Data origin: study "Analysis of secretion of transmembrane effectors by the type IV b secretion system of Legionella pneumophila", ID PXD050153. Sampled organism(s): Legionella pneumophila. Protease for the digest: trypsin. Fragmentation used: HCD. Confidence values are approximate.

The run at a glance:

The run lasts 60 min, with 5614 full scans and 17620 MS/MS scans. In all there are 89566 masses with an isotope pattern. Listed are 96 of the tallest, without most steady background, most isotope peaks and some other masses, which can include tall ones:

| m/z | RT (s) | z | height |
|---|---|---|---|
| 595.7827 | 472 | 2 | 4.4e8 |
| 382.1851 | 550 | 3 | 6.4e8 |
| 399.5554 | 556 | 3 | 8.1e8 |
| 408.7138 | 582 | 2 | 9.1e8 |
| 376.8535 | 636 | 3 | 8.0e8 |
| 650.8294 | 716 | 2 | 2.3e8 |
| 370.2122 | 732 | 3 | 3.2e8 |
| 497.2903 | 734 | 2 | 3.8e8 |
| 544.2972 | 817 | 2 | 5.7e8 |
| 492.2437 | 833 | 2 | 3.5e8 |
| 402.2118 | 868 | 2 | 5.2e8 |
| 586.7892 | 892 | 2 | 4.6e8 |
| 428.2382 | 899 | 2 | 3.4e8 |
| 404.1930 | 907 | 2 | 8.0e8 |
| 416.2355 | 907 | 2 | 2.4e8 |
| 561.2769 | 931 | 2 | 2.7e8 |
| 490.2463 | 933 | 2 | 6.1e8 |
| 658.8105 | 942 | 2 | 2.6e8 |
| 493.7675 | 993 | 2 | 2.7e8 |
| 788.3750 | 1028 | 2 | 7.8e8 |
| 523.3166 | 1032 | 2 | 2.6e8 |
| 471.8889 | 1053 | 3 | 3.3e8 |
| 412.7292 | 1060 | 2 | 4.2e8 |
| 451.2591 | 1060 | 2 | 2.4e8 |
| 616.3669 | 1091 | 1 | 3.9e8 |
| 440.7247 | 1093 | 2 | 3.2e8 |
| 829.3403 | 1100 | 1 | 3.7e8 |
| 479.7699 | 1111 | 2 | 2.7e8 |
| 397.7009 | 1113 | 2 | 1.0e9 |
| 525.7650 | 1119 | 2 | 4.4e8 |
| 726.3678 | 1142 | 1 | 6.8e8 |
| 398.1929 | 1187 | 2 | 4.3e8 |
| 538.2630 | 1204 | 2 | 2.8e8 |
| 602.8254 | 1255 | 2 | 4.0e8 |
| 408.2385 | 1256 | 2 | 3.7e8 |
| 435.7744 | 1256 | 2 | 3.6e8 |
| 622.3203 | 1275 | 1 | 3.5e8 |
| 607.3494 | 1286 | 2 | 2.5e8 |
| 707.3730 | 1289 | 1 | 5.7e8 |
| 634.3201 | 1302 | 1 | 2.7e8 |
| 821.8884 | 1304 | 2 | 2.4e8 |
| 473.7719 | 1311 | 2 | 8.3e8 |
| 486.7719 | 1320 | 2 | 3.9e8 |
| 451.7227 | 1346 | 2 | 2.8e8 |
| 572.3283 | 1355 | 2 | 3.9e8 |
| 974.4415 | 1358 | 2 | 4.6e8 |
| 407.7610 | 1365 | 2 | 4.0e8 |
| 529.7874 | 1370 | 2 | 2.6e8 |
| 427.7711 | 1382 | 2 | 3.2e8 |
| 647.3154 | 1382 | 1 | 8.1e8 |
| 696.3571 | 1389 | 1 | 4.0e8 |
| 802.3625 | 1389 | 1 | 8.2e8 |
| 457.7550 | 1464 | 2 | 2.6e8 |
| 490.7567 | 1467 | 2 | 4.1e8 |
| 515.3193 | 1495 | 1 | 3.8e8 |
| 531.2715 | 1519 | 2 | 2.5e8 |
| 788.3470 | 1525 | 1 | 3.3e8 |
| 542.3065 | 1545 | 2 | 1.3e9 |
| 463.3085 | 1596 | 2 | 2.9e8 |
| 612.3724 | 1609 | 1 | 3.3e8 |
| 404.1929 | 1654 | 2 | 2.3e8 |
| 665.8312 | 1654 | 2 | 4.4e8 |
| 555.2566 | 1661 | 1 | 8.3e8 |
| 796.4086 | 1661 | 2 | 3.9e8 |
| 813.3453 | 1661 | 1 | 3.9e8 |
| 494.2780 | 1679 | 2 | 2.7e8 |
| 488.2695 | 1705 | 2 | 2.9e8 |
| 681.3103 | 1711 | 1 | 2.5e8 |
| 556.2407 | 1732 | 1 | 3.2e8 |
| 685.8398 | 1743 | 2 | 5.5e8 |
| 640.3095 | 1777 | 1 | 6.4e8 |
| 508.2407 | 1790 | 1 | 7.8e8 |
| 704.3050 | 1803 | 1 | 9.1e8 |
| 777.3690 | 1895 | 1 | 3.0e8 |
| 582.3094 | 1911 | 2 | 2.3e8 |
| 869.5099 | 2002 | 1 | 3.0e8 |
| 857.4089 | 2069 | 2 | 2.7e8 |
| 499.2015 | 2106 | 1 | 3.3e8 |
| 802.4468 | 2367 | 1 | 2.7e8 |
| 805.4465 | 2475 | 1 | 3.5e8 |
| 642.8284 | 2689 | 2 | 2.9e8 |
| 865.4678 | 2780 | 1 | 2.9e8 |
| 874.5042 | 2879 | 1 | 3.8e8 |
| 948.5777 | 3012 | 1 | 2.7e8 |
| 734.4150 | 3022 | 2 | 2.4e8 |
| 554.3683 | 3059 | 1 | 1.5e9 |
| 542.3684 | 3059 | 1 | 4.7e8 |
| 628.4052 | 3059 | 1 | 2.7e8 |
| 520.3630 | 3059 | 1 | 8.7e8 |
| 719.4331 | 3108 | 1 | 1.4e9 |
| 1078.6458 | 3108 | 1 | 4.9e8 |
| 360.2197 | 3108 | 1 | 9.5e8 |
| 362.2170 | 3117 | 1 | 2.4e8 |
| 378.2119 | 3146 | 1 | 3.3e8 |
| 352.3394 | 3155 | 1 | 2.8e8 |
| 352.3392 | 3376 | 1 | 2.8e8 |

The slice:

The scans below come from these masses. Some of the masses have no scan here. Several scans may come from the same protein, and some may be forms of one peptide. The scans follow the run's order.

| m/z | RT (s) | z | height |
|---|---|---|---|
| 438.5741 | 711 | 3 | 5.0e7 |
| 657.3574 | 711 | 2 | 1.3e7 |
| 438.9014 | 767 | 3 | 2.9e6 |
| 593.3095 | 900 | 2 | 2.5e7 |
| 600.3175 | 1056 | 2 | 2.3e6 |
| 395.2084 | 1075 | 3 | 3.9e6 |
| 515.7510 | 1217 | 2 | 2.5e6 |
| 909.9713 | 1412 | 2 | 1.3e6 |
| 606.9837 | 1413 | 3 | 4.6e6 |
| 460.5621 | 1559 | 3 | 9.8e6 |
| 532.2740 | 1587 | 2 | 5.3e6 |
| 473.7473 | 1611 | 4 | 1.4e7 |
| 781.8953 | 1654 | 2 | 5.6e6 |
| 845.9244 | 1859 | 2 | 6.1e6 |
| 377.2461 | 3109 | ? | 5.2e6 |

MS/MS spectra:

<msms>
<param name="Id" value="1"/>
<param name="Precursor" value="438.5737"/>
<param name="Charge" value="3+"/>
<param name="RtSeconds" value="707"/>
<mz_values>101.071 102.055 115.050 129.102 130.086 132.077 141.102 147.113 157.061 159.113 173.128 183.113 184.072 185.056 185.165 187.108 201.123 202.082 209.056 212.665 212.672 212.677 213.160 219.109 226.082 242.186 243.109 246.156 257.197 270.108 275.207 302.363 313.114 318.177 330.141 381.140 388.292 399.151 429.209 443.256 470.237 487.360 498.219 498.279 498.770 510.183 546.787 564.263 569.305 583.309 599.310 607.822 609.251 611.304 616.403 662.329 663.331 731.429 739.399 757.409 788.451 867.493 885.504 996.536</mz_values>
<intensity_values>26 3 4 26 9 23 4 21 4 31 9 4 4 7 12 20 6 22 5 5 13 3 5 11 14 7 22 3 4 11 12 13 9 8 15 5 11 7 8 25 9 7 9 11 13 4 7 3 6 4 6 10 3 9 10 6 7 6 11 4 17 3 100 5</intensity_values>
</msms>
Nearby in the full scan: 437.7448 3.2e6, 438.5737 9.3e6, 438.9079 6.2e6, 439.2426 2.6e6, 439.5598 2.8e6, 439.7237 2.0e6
Fragment assignments: 885.50: y8 | 159.11: a2 | 101.07: imm Q | 129.10: y1-H2O | 443.26: y8 2+ | 202.08: SN internal | 243.11: NQ internal | 147.11: y1 | 187.11: b2 | 788.45: y7 | 330.14: SNQ internal | 498.77: y9-NH3 2+ | 275.21: y2 | 185.17: VL-CO internal | 270.11: PGD internal | 388.29: y3 | 498.28: y9-H2O 2+ | 607.82: y11 2+ | 616.40: y5 | 611.30: PGDEVL internal | 498.22: PGDEV internal | 130.09: y1-NH3 | 429.21: b4 | 242.19: LK internal | 487.36: y4 | 399.15: PGDE internal | 731.43: y6 | 599.31: y11-NH3 2+ | 996.54: y9-NH3 | 213.16: VL internal | 184.07: SN-H2O internal | 257.20: y2-H2O | 867.49: y8-H2O | 102.06: imm E
What it could be:
1. VSNQPGDEVLKK - high, 99%

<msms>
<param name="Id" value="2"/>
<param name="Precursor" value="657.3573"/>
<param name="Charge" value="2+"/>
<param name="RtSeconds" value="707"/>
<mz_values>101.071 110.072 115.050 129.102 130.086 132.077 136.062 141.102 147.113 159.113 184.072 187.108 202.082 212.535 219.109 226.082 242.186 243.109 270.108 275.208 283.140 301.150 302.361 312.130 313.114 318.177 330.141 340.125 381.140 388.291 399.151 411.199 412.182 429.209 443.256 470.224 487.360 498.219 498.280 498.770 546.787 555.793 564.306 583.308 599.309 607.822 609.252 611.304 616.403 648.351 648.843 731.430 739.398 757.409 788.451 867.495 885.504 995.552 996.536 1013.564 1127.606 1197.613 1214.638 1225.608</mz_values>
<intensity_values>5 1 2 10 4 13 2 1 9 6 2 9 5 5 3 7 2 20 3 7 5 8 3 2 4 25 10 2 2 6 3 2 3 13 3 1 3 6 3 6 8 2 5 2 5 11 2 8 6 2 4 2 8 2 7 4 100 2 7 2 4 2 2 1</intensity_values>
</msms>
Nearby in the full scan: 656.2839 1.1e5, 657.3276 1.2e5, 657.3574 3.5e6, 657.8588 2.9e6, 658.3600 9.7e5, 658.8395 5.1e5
Same neutral mass as scan 1, at another charge and at about the same time. Shared peaks include that scan's y3, y4, y5, y6, y7, y8, y8 2+ and y11 2+.
Fragment assignments: 885.50: y8 | 243.11: NQ internal | 429.21: b4 | 607.82: y11 2+ | 330.14: SNQ internal | 129.10: y1-H2O | 147.11: y1 | 187.11: b2 | 301.15: b3 | 611.30: PGDEVL internal | 996.54: y9-NH3 | 788.45: y7 | 275.21: y2 | 388.29: y3 | 616.40: y5 | 159.11: a2 | 498.77: y9-NH3 2+ | 498.22: PGDEV internal | 202.08: SN internal | 599.31: y11-NH3 2+ | 283.14: b3-H2O | 101.07: imm Q | 564.31: y10 2+ | 1127.61: y10 | 130.09: y1-NH3 | 867.50: y8-H2O | 648.84: p-NH3 2+ | 399.15: PGDE internal | 412.18: b4-NH3 | 498.28: y9-H2O 2+ | 270.11: PGD internal | 487.36: y4 | 443.26: y8 2+ | 411.20: b4-H2O | 1013.56: y9 | 1214.64: y11 | 242.19: LK internal | 184.07: SN-H2O internal | 995.55: y9-H2O | 1197.61: y11-NH3 | 555.79: y10-NH3 2+ | 648.35: p-H2O 2+ | 312.13: SNQ-H2O internal | 731.43: y6
What it could be:
1. VSNQPGDEVLKK - high, 99%

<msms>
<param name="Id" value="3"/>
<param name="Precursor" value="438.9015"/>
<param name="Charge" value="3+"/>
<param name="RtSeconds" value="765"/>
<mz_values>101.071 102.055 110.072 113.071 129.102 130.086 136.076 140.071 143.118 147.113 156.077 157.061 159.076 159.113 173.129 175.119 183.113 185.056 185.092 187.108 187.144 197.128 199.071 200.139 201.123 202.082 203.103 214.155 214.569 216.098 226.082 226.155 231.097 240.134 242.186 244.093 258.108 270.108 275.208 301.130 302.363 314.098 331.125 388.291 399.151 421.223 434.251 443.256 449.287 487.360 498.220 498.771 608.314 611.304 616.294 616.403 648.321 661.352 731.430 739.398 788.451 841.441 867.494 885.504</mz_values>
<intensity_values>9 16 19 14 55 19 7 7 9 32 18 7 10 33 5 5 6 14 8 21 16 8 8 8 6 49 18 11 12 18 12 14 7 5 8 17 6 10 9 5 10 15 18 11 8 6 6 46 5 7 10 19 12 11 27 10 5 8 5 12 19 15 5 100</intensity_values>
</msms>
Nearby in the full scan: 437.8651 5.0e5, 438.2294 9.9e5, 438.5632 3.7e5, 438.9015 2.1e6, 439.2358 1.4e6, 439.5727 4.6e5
Relative to scan 2, this peptide measures about 0.98 Da heavier. Shared peaks include scan 2's y2, y3, y4, y5, y6, y7, y8 and y8 2+. Shifted by that mass, divided by the ion's charge: that scan's y11 2+ to 608.31.
Fragment assignments: 885.50: y8 | 129.10: y1-H2O | 443.26: y8 2+ | 159.11: a2 | 147.11: y1 | 187.11: b2 | 498.77: y9-H2O 2+ | 130.09: y1-NH3 | 788.45: y7 | 331.13: SNQ[Deamidated] internal | 102.06: imm E | 608.31: y11 2+ | 388.29: y3 | 611.30: PGDEVL internal | 270.11: PGD internal | 616.40: y5 | 498.22: PGDEV internal | 275.21: y2 | 399.15: Q[Deamidated]PGD internal | 487.36: y4 | 434.25: y8-H2O 2+ | 731.43: y6 | 867.49: y8-H2O
What it could be:
1. VSNQ[Deamidated]PGDEVLKK - low, 60%
2. VSN[Deamidated]QPGDEVLKK - low, 40%

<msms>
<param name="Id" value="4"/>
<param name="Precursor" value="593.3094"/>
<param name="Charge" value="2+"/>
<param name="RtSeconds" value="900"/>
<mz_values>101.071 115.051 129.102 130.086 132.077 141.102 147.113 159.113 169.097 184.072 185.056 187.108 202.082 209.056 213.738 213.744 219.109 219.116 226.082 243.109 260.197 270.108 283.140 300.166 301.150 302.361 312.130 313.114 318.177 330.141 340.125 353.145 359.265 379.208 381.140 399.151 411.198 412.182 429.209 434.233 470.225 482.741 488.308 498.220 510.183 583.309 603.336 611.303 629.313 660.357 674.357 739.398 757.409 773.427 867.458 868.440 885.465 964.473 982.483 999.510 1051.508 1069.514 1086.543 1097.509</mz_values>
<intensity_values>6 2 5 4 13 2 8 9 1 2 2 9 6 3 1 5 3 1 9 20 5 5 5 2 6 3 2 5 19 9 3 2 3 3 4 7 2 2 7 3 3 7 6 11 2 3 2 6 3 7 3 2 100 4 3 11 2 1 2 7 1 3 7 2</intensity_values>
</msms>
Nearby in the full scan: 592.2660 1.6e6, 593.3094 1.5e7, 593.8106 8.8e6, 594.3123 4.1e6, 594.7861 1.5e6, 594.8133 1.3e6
Against scan 1, the neutral mass is about 128.10 Da lighter. Recurring here: scan 1's b2, b4 and y1. Shifted by that mass: scan 1's y3 to 260.20 (y2 here), y4 to 359.27 (y3 here), y5 to 488.31 (y4 here), y6 to 603.34 (y5 here), y7 to 660.36 (y6 here).
Fragment assignments: 757.41: y7 | 243.11: NQ internal | 498.22: PGDEV internal | 868.44: y8-NH3 | 187.11: b2 | 330.14: SNQ internal | 159.11: a2 | 147.11: y1 | 399.15: PGDE internal | 429.21: b4 | 660.36: y6 | 1086.54: y10 | 999.51: y9 | 488.31: y4 | 202.08: SN internal | 301.15: b3 | 101.07: imm Q | 611.30: PGDEVL internal | 283.14: b3-H2O | 129.10: y1-H2O | 270.11: PGD internal | 260.20: y2 | 130.09: y1-NH3 | 1069.51: y10-NH3 | 359.27: y3 | 434.23: y8-H2O 2+ | 867.46: y8-H2O | 379.21: y7 2+ | 739.40: y7-H2O | 412.18: b4-NH3 | 184.07: SN-H2O internal | 885.47: y8 | 982.48: y9-NH3 | 411.20: b4-H2O | 603.34: y5 | 312.13: SNQ-H2O internal | 169.10: b2-H2O
What it could be:
1. VSNQPGDEVLK - high, 99%

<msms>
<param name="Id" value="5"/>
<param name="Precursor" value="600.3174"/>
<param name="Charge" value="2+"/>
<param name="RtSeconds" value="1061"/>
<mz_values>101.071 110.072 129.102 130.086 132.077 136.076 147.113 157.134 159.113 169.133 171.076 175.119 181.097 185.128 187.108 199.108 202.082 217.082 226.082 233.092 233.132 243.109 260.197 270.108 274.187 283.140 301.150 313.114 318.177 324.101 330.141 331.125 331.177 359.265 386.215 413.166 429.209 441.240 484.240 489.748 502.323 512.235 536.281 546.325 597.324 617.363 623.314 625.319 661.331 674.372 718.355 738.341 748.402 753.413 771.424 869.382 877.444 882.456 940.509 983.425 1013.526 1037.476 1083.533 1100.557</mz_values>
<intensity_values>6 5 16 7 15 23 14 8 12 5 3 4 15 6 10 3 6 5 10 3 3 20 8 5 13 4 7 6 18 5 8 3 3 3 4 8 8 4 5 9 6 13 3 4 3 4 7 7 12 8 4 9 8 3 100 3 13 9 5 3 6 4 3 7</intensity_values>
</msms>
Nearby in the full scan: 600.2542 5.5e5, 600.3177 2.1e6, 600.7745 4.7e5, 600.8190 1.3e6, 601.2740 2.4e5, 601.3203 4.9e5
Fragment assignments: 771.42: y7 | 129.10: y1-H2O | 147.11: y1 | 512.24: PGDEI internal | 159.11: a2 | 187.11: b2 | 882.46: y8-NH3 | 260.20: y2 | 674.37: y6 | 330.14: SNQ internal | 429.21: b4 | 130.09: y1-NH3 | 625.32: PGDEIL internal | 301.15: b3 | 1100.56: y10 | 1013.53: y9 | 502.32: y4 | 101.07: imm Q | 270.11: PGD internal | 441.24: y8-H2O 2+ | 283.14: b3-H2O | 386.22: y7 2+ | 1083.53: y10-NH3 | 753.41: y7-H2O
What it could be:
1. VSNQPGDEILK - high, 99%
Likely co-fragmented peptide: TDNMDYADVR (2+, m/z 600.25): 175.12: y1 | 217.08: b2 | 274.19: y2 | 331.13: b3 | 623.31: y5 | 738.34: y6 | 869.38: y7 | 983.43: y8

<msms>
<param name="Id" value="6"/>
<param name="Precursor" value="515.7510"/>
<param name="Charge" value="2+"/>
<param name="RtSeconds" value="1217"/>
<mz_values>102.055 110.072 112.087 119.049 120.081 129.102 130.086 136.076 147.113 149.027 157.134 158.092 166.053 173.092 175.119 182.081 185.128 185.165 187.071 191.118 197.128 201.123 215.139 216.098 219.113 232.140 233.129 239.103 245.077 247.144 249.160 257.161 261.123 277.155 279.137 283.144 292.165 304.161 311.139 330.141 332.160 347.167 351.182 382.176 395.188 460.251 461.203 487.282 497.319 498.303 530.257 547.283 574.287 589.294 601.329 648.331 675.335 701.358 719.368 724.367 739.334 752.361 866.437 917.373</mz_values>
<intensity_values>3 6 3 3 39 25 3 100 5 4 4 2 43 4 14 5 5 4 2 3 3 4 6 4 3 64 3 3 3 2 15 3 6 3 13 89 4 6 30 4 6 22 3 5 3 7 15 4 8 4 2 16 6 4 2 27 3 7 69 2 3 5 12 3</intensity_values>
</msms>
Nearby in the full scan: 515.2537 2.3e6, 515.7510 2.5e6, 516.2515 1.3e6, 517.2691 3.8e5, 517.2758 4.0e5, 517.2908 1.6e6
Fragment assignments: no assignments
What it could be: no reliable match

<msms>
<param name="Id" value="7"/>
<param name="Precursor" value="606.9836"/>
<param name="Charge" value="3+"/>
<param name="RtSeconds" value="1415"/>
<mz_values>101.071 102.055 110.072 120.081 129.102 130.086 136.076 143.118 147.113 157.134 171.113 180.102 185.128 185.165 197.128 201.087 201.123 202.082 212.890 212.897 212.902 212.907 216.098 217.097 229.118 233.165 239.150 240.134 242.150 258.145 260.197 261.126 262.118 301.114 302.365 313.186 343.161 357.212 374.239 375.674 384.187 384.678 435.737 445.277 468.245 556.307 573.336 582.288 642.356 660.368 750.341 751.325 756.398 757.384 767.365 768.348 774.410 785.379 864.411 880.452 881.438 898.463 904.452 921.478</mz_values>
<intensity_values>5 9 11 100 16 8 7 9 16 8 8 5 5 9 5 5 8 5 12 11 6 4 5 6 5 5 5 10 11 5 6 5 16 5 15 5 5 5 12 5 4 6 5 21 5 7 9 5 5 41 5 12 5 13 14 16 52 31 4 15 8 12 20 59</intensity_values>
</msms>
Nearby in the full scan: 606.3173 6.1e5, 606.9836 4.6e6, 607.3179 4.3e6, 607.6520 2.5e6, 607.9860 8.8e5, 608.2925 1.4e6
Fragment assignments: 120.08: b2-H2O 2+ | 921.48: y8 | 774.41: y7 | 660.37: y6 | 785.38: b7 | 445.28: y4 | 904.45: y8-NH3 | 147.11: y1 | 262.12: FN internal | 768.35: b7-NH3 | 129.10: y1-H2O | 880.45: b8-H2O | 767.37: b7-H2O | 757.38: y7-NH3 | 898.46: b8 | 374.24: y3 | 240.13: b2-NH3 | 143.12: GI-CO internal | 102.06: imm E | 573.34: y5 | 201.12: LD-CO internal | 130.09: y1-NH3 | 171.11: GI internal | 881.44: b8-NH3 | 556.31: y5-NH3 | 260.20: y2 | 384.68: b7-NH3 2+ | 357.21: y3-NH3 | 101.07: a1 | 239.15: b2-H2O | 229.12: LD internal | 216.10: SQ internal | 582.29: b5-NH3 | 468.25: b4-NH3 | 202.08: NS internal | 301.11: NEG internal | 343.16: LDN internal | 756.40: y7-H2O | 642.36: y6-H2O | 384.19: b7-H2O 2+
What it could be:
1. QKLDNEGIFNSQANLK - high, 99%

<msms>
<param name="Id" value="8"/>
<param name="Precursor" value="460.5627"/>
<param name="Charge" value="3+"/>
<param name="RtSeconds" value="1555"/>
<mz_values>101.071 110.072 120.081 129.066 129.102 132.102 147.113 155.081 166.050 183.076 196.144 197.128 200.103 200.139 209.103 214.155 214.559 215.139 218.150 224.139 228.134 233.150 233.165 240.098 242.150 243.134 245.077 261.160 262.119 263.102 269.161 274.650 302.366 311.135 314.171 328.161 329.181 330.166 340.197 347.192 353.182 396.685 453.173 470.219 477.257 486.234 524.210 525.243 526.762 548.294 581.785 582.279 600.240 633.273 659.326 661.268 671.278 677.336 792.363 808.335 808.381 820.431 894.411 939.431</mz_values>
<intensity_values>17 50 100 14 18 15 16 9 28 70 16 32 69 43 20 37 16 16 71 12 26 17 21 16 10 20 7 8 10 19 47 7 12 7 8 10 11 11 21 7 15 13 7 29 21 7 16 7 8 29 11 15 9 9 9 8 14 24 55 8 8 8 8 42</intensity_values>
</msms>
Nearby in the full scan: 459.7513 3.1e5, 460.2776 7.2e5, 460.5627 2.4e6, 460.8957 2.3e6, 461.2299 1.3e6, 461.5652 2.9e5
Fragment assignments: 120.08: imm F | 183.08: b2-NH3 | 200.10: b2 | 792.36: y7 | 110.07: imm H | 269.16: y2 | 939.43: y8 | 214.16: QL-CO internal | 548.29: y5 | 470.22: y8 2+ | 677.34: y6 | 233.17: LF-CO internal | 477.26: y4 | 340.20: y3 | 209.10: AH internal | 263.10: FD internal | 101.07: imm Q | 132.10: y1 | 582.28: y10-NH3 2+ | 396.69: y7 2+ | 581.79: y10-H2O 2+ | 330.17: y6-H2O 2+ | 242.15: QL internal | 328.16: b3 | 659.33: y6-H2O | 526.76: y9 2+ | 261.16: LF internal | 453.17: DEAH internal | 245.08: DE internal | 274.65: y5 2+ | 311.14: b3-NH3
What it could be:
1. AQQLFDEAHAHL - high, 99%

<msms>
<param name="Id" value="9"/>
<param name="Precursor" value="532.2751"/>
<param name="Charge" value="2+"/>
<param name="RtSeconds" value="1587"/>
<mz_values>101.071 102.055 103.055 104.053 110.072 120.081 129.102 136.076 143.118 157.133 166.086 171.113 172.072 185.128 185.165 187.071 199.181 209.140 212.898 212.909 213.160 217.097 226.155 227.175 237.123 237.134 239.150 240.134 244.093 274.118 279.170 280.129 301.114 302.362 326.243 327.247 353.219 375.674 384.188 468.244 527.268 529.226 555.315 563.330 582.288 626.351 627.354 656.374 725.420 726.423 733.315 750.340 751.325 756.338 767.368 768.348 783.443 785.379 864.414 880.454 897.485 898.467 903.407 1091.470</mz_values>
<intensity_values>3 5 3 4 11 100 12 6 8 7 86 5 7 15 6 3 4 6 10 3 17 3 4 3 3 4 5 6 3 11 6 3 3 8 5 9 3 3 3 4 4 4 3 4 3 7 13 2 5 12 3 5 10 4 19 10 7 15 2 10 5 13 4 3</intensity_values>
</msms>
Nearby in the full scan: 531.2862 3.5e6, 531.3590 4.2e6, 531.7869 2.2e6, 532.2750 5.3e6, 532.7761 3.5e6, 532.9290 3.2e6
Relative to scan 7, this peptide measures about 755.39 Da lighter. Shared peaks include that scan's b7 and b8. Moved by the same mass: that scan's y8 to 166.09 (y1 here).
Fragment assignments: 120.08: imm F | 166.09: y1 | 767.37: b7-H2O | 785.38: b7 | 898.47: b8 | 880.45: b8-H2O | 768.35: b7-NH3 | 143.12: GI-CO internal | 240.13: b2-NH3 | 279.17: y2 | 102.06: imm E | 239.15: b2-H2O | 171.11: GI internal | 468.24: y8 2+ | 301.11: NEG internal | 101.07: a1 | 353.22: b3-NH3 | 187.07: EG internal | 244.09: NE internal | 384.19: b7-H2O 2+ | 582.29: b5-NH3
What it could be:
1. QKLDNEGIF - low, 55%

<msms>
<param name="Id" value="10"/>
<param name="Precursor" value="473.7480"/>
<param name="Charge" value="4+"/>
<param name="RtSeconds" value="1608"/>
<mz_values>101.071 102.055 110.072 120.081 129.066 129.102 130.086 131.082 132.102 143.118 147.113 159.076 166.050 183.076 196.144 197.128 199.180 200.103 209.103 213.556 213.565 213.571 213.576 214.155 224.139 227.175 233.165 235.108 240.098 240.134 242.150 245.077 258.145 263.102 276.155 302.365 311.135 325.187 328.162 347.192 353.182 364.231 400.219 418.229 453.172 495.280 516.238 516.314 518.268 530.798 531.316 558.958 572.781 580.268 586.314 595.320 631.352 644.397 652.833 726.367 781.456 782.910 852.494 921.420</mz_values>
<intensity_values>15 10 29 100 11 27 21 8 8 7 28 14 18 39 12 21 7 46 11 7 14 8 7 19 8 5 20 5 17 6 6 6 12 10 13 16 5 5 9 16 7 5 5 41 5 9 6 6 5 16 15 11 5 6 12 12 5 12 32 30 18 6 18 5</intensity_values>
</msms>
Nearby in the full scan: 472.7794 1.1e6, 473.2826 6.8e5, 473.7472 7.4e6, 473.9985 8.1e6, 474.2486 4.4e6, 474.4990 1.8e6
Fragment assignments: 120.08: imm F | 200.10: b2 | 418.23: y4 | 183.08: b2-NH3 | 652.83: y12 2+ | 726.37: y13 2+ | 110.07: imm H | 147.11: y1 | 129.10: y1-H2O | 130.09: y1-NH3 | 214.16: QL-CO internal | 852.49: y8 | 781.46: y7 | 347.19: y3 | 530.80: y10 2+ | 101.07: imm Q | 531.32: y5 | 276.16: y2 | 595.32: y11 2+ | 644.40: y6 | 586.31: y11-H2O 2+ | 258.15: y2-H2O | 209.10: AH internal | 263.10: FD internal | 102.06: imm E | 495.28: y9 2+ | 328.16: b3 | 199.18: LI-CO internal | 245.08: DE internal | 782.91: y14 2+ | 242.15: QL internal | 311.14: b3-NH3 | 235.11: FD-CO internal | 227.18: LI internal | 400.22: y4-H2O | 453.17: DEAH internal
What it could be:
1. AQQLFDEAHAHLIAAEK - low, 50%
2. AQQLFDEAHAHLLAAEK - low, 50%

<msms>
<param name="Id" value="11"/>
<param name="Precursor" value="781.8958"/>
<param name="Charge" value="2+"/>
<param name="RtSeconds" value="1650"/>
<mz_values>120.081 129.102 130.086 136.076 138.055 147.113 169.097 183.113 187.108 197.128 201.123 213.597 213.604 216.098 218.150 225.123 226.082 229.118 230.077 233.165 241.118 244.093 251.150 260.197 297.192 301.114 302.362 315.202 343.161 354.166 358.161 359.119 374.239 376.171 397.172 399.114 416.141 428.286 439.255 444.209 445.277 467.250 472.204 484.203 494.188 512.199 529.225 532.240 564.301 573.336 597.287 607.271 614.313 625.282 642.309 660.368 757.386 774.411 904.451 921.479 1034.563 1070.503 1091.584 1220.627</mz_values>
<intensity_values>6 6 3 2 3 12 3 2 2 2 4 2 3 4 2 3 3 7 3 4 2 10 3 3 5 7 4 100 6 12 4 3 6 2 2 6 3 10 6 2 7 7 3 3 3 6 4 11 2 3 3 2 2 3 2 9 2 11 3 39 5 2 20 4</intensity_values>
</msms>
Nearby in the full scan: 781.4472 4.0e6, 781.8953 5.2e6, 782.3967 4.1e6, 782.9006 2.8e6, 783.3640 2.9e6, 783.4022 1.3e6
Compared with scan 7, this peptide measures about 256.15 Da lighter. The peaks in common include that scan's y1, y2, y3, y4, y5, y6, y7 and y8. Moved by the same mass: scan 7's b7 to 529.23 (b5 here), b8 to 642.31 (b6 here).
Fragment assignments: 921.48: y8 | 1091.58: y10 | 147.11: y1 | 774.41: y7 | 660.37: y6 | 229.12: b2 | 445.28: y4 | 301.11: NEG internal | 129.10: y1-H2O | 512.20: b5-NH3 | 343.16: b3 | 374.24: y3 | 120.08: imm F | 1034.56: y9 | 201.12: a2 | 529.23: b5 | 1220.63: y11 | 625.28: b6-NH3 | 359.12: DNE internal | 416.14: DNEG internal | 904.45: y8-NH3 | 472.20: b4 | 260.20: y2 | 130.09: y1-NH3 | 573.34: y5 | 614.31: a6 | 642.31: b6 | 444.21: a4 | 757.39: y7-NH3
What it could be:
1. LDNEGIFNSQANLK - high, 99%

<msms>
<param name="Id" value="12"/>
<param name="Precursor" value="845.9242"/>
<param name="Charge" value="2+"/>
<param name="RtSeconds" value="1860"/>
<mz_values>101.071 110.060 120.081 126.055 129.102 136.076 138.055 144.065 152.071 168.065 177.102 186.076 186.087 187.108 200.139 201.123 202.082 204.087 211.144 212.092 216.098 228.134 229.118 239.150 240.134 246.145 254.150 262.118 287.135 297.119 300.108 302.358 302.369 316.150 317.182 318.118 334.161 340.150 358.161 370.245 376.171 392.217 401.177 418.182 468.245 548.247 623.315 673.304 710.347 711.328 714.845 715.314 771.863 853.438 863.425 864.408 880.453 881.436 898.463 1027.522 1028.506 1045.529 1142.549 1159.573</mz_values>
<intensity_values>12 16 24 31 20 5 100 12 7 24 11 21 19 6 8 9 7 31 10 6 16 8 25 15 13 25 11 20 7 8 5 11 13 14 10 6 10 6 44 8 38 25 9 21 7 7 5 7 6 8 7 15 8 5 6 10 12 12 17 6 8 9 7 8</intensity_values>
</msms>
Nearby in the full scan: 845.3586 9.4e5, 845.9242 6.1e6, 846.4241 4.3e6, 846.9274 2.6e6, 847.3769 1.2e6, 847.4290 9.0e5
Against scan 7, the neutral mass is about 128.10 Da lighter. Shared peaks include that scan's b8. Shifted by that mass: scan 7's y3 to 246.15 (y2 here), y4 to 317.18 (y3 here).
Fragment assignments: 229.12: y2-NH3 | 246.15: y2 | 120.08: imm F | 898.46: b8 | 239.15: b2-H2O | 240.13: b2-NH3 | 880.45: b8-H2O | 881.44: b8-NH3 | 101.07: a1 | 317.18: y3 | 1045.53: b9 | 401.18: NSQA internal | 1028.51: b9-NH3 | 711.33: b6-NH3 | 228.13: y2-H2O | 370.25: b3 | 771.86: b14-NH3 2+ | 1159.57: b10 | 468.25: b4-NH3 | 1142.55: b10-NH3 | 287.14: SQA internal | 714.85: b13-NH3 2+ | 710.35: b6-H2O | 1027.52: b9-H2O
What it could be:
1. QKLDNEGIFNSQANL - fairly high, 90%

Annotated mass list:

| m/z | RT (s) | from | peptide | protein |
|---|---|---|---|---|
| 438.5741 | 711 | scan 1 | VSNQPGDEVLKK | Sel1 repeat family protein (A0AAN5PG60) |
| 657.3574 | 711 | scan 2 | VSNQPGDEVLKK | Sel1 repeat family protein (A0AAN5PG60) |
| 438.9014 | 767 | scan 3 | VSNQ[Deamidated]PGDEVLKK (site uncertain) | Sel1 repeat family protein (A0AAN5PG60) |
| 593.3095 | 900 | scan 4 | VSNQPGDEVLK | Sel1 repeat family protein (A0AAN5PG60) |
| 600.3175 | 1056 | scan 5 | VSNQPGDEILK | a variant or close relative of Sel1 repeat family protein (A0AAN5PG60) |
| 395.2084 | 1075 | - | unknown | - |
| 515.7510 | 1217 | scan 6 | unknown | - |
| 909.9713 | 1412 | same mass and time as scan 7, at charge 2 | QKLDNEGIFNSQANLK | Sel1 repeat family protein (A0AAN5PG60) |
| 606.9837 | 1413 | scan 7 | QKLDNEGIFNSQANLK | Sel1 repeat family protein (A0AAN5PG60) |
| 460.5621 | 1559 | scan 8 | AQQLFDEAHAHL | Sel1 repeat family protein (A0AAN5PG60) |
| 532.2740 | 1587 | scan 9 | QKLDNEGIF (uncertain) | Sel1 repeat family protein (A0AAN5PG60), if the peptide is right |
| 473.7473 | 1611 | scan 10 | AQQLFDEAHAHLIAAEK (I or L uncertain) | Sel1 repeat family protein (A0AAN5PG60) |
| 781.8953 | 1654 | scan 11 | LDNEGIFNSQANLK | Sel1 repeat family protein (A0AAN5PG60) |
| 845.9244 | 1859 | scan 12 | QKLDNEGIFNSQANL | Sel1 repeat family protein (A0AAN5PG60) |
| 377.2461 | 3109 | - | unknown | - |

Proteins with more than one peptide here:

- Scans 1, 2, 3, 4, 5, 7, 8, 10, 11 and 12: 8 peptides of Sel1 repeat family protein (JBJ86_03240, A0AAN5PG60) or of its close relatives. Scan 9 may belong here too.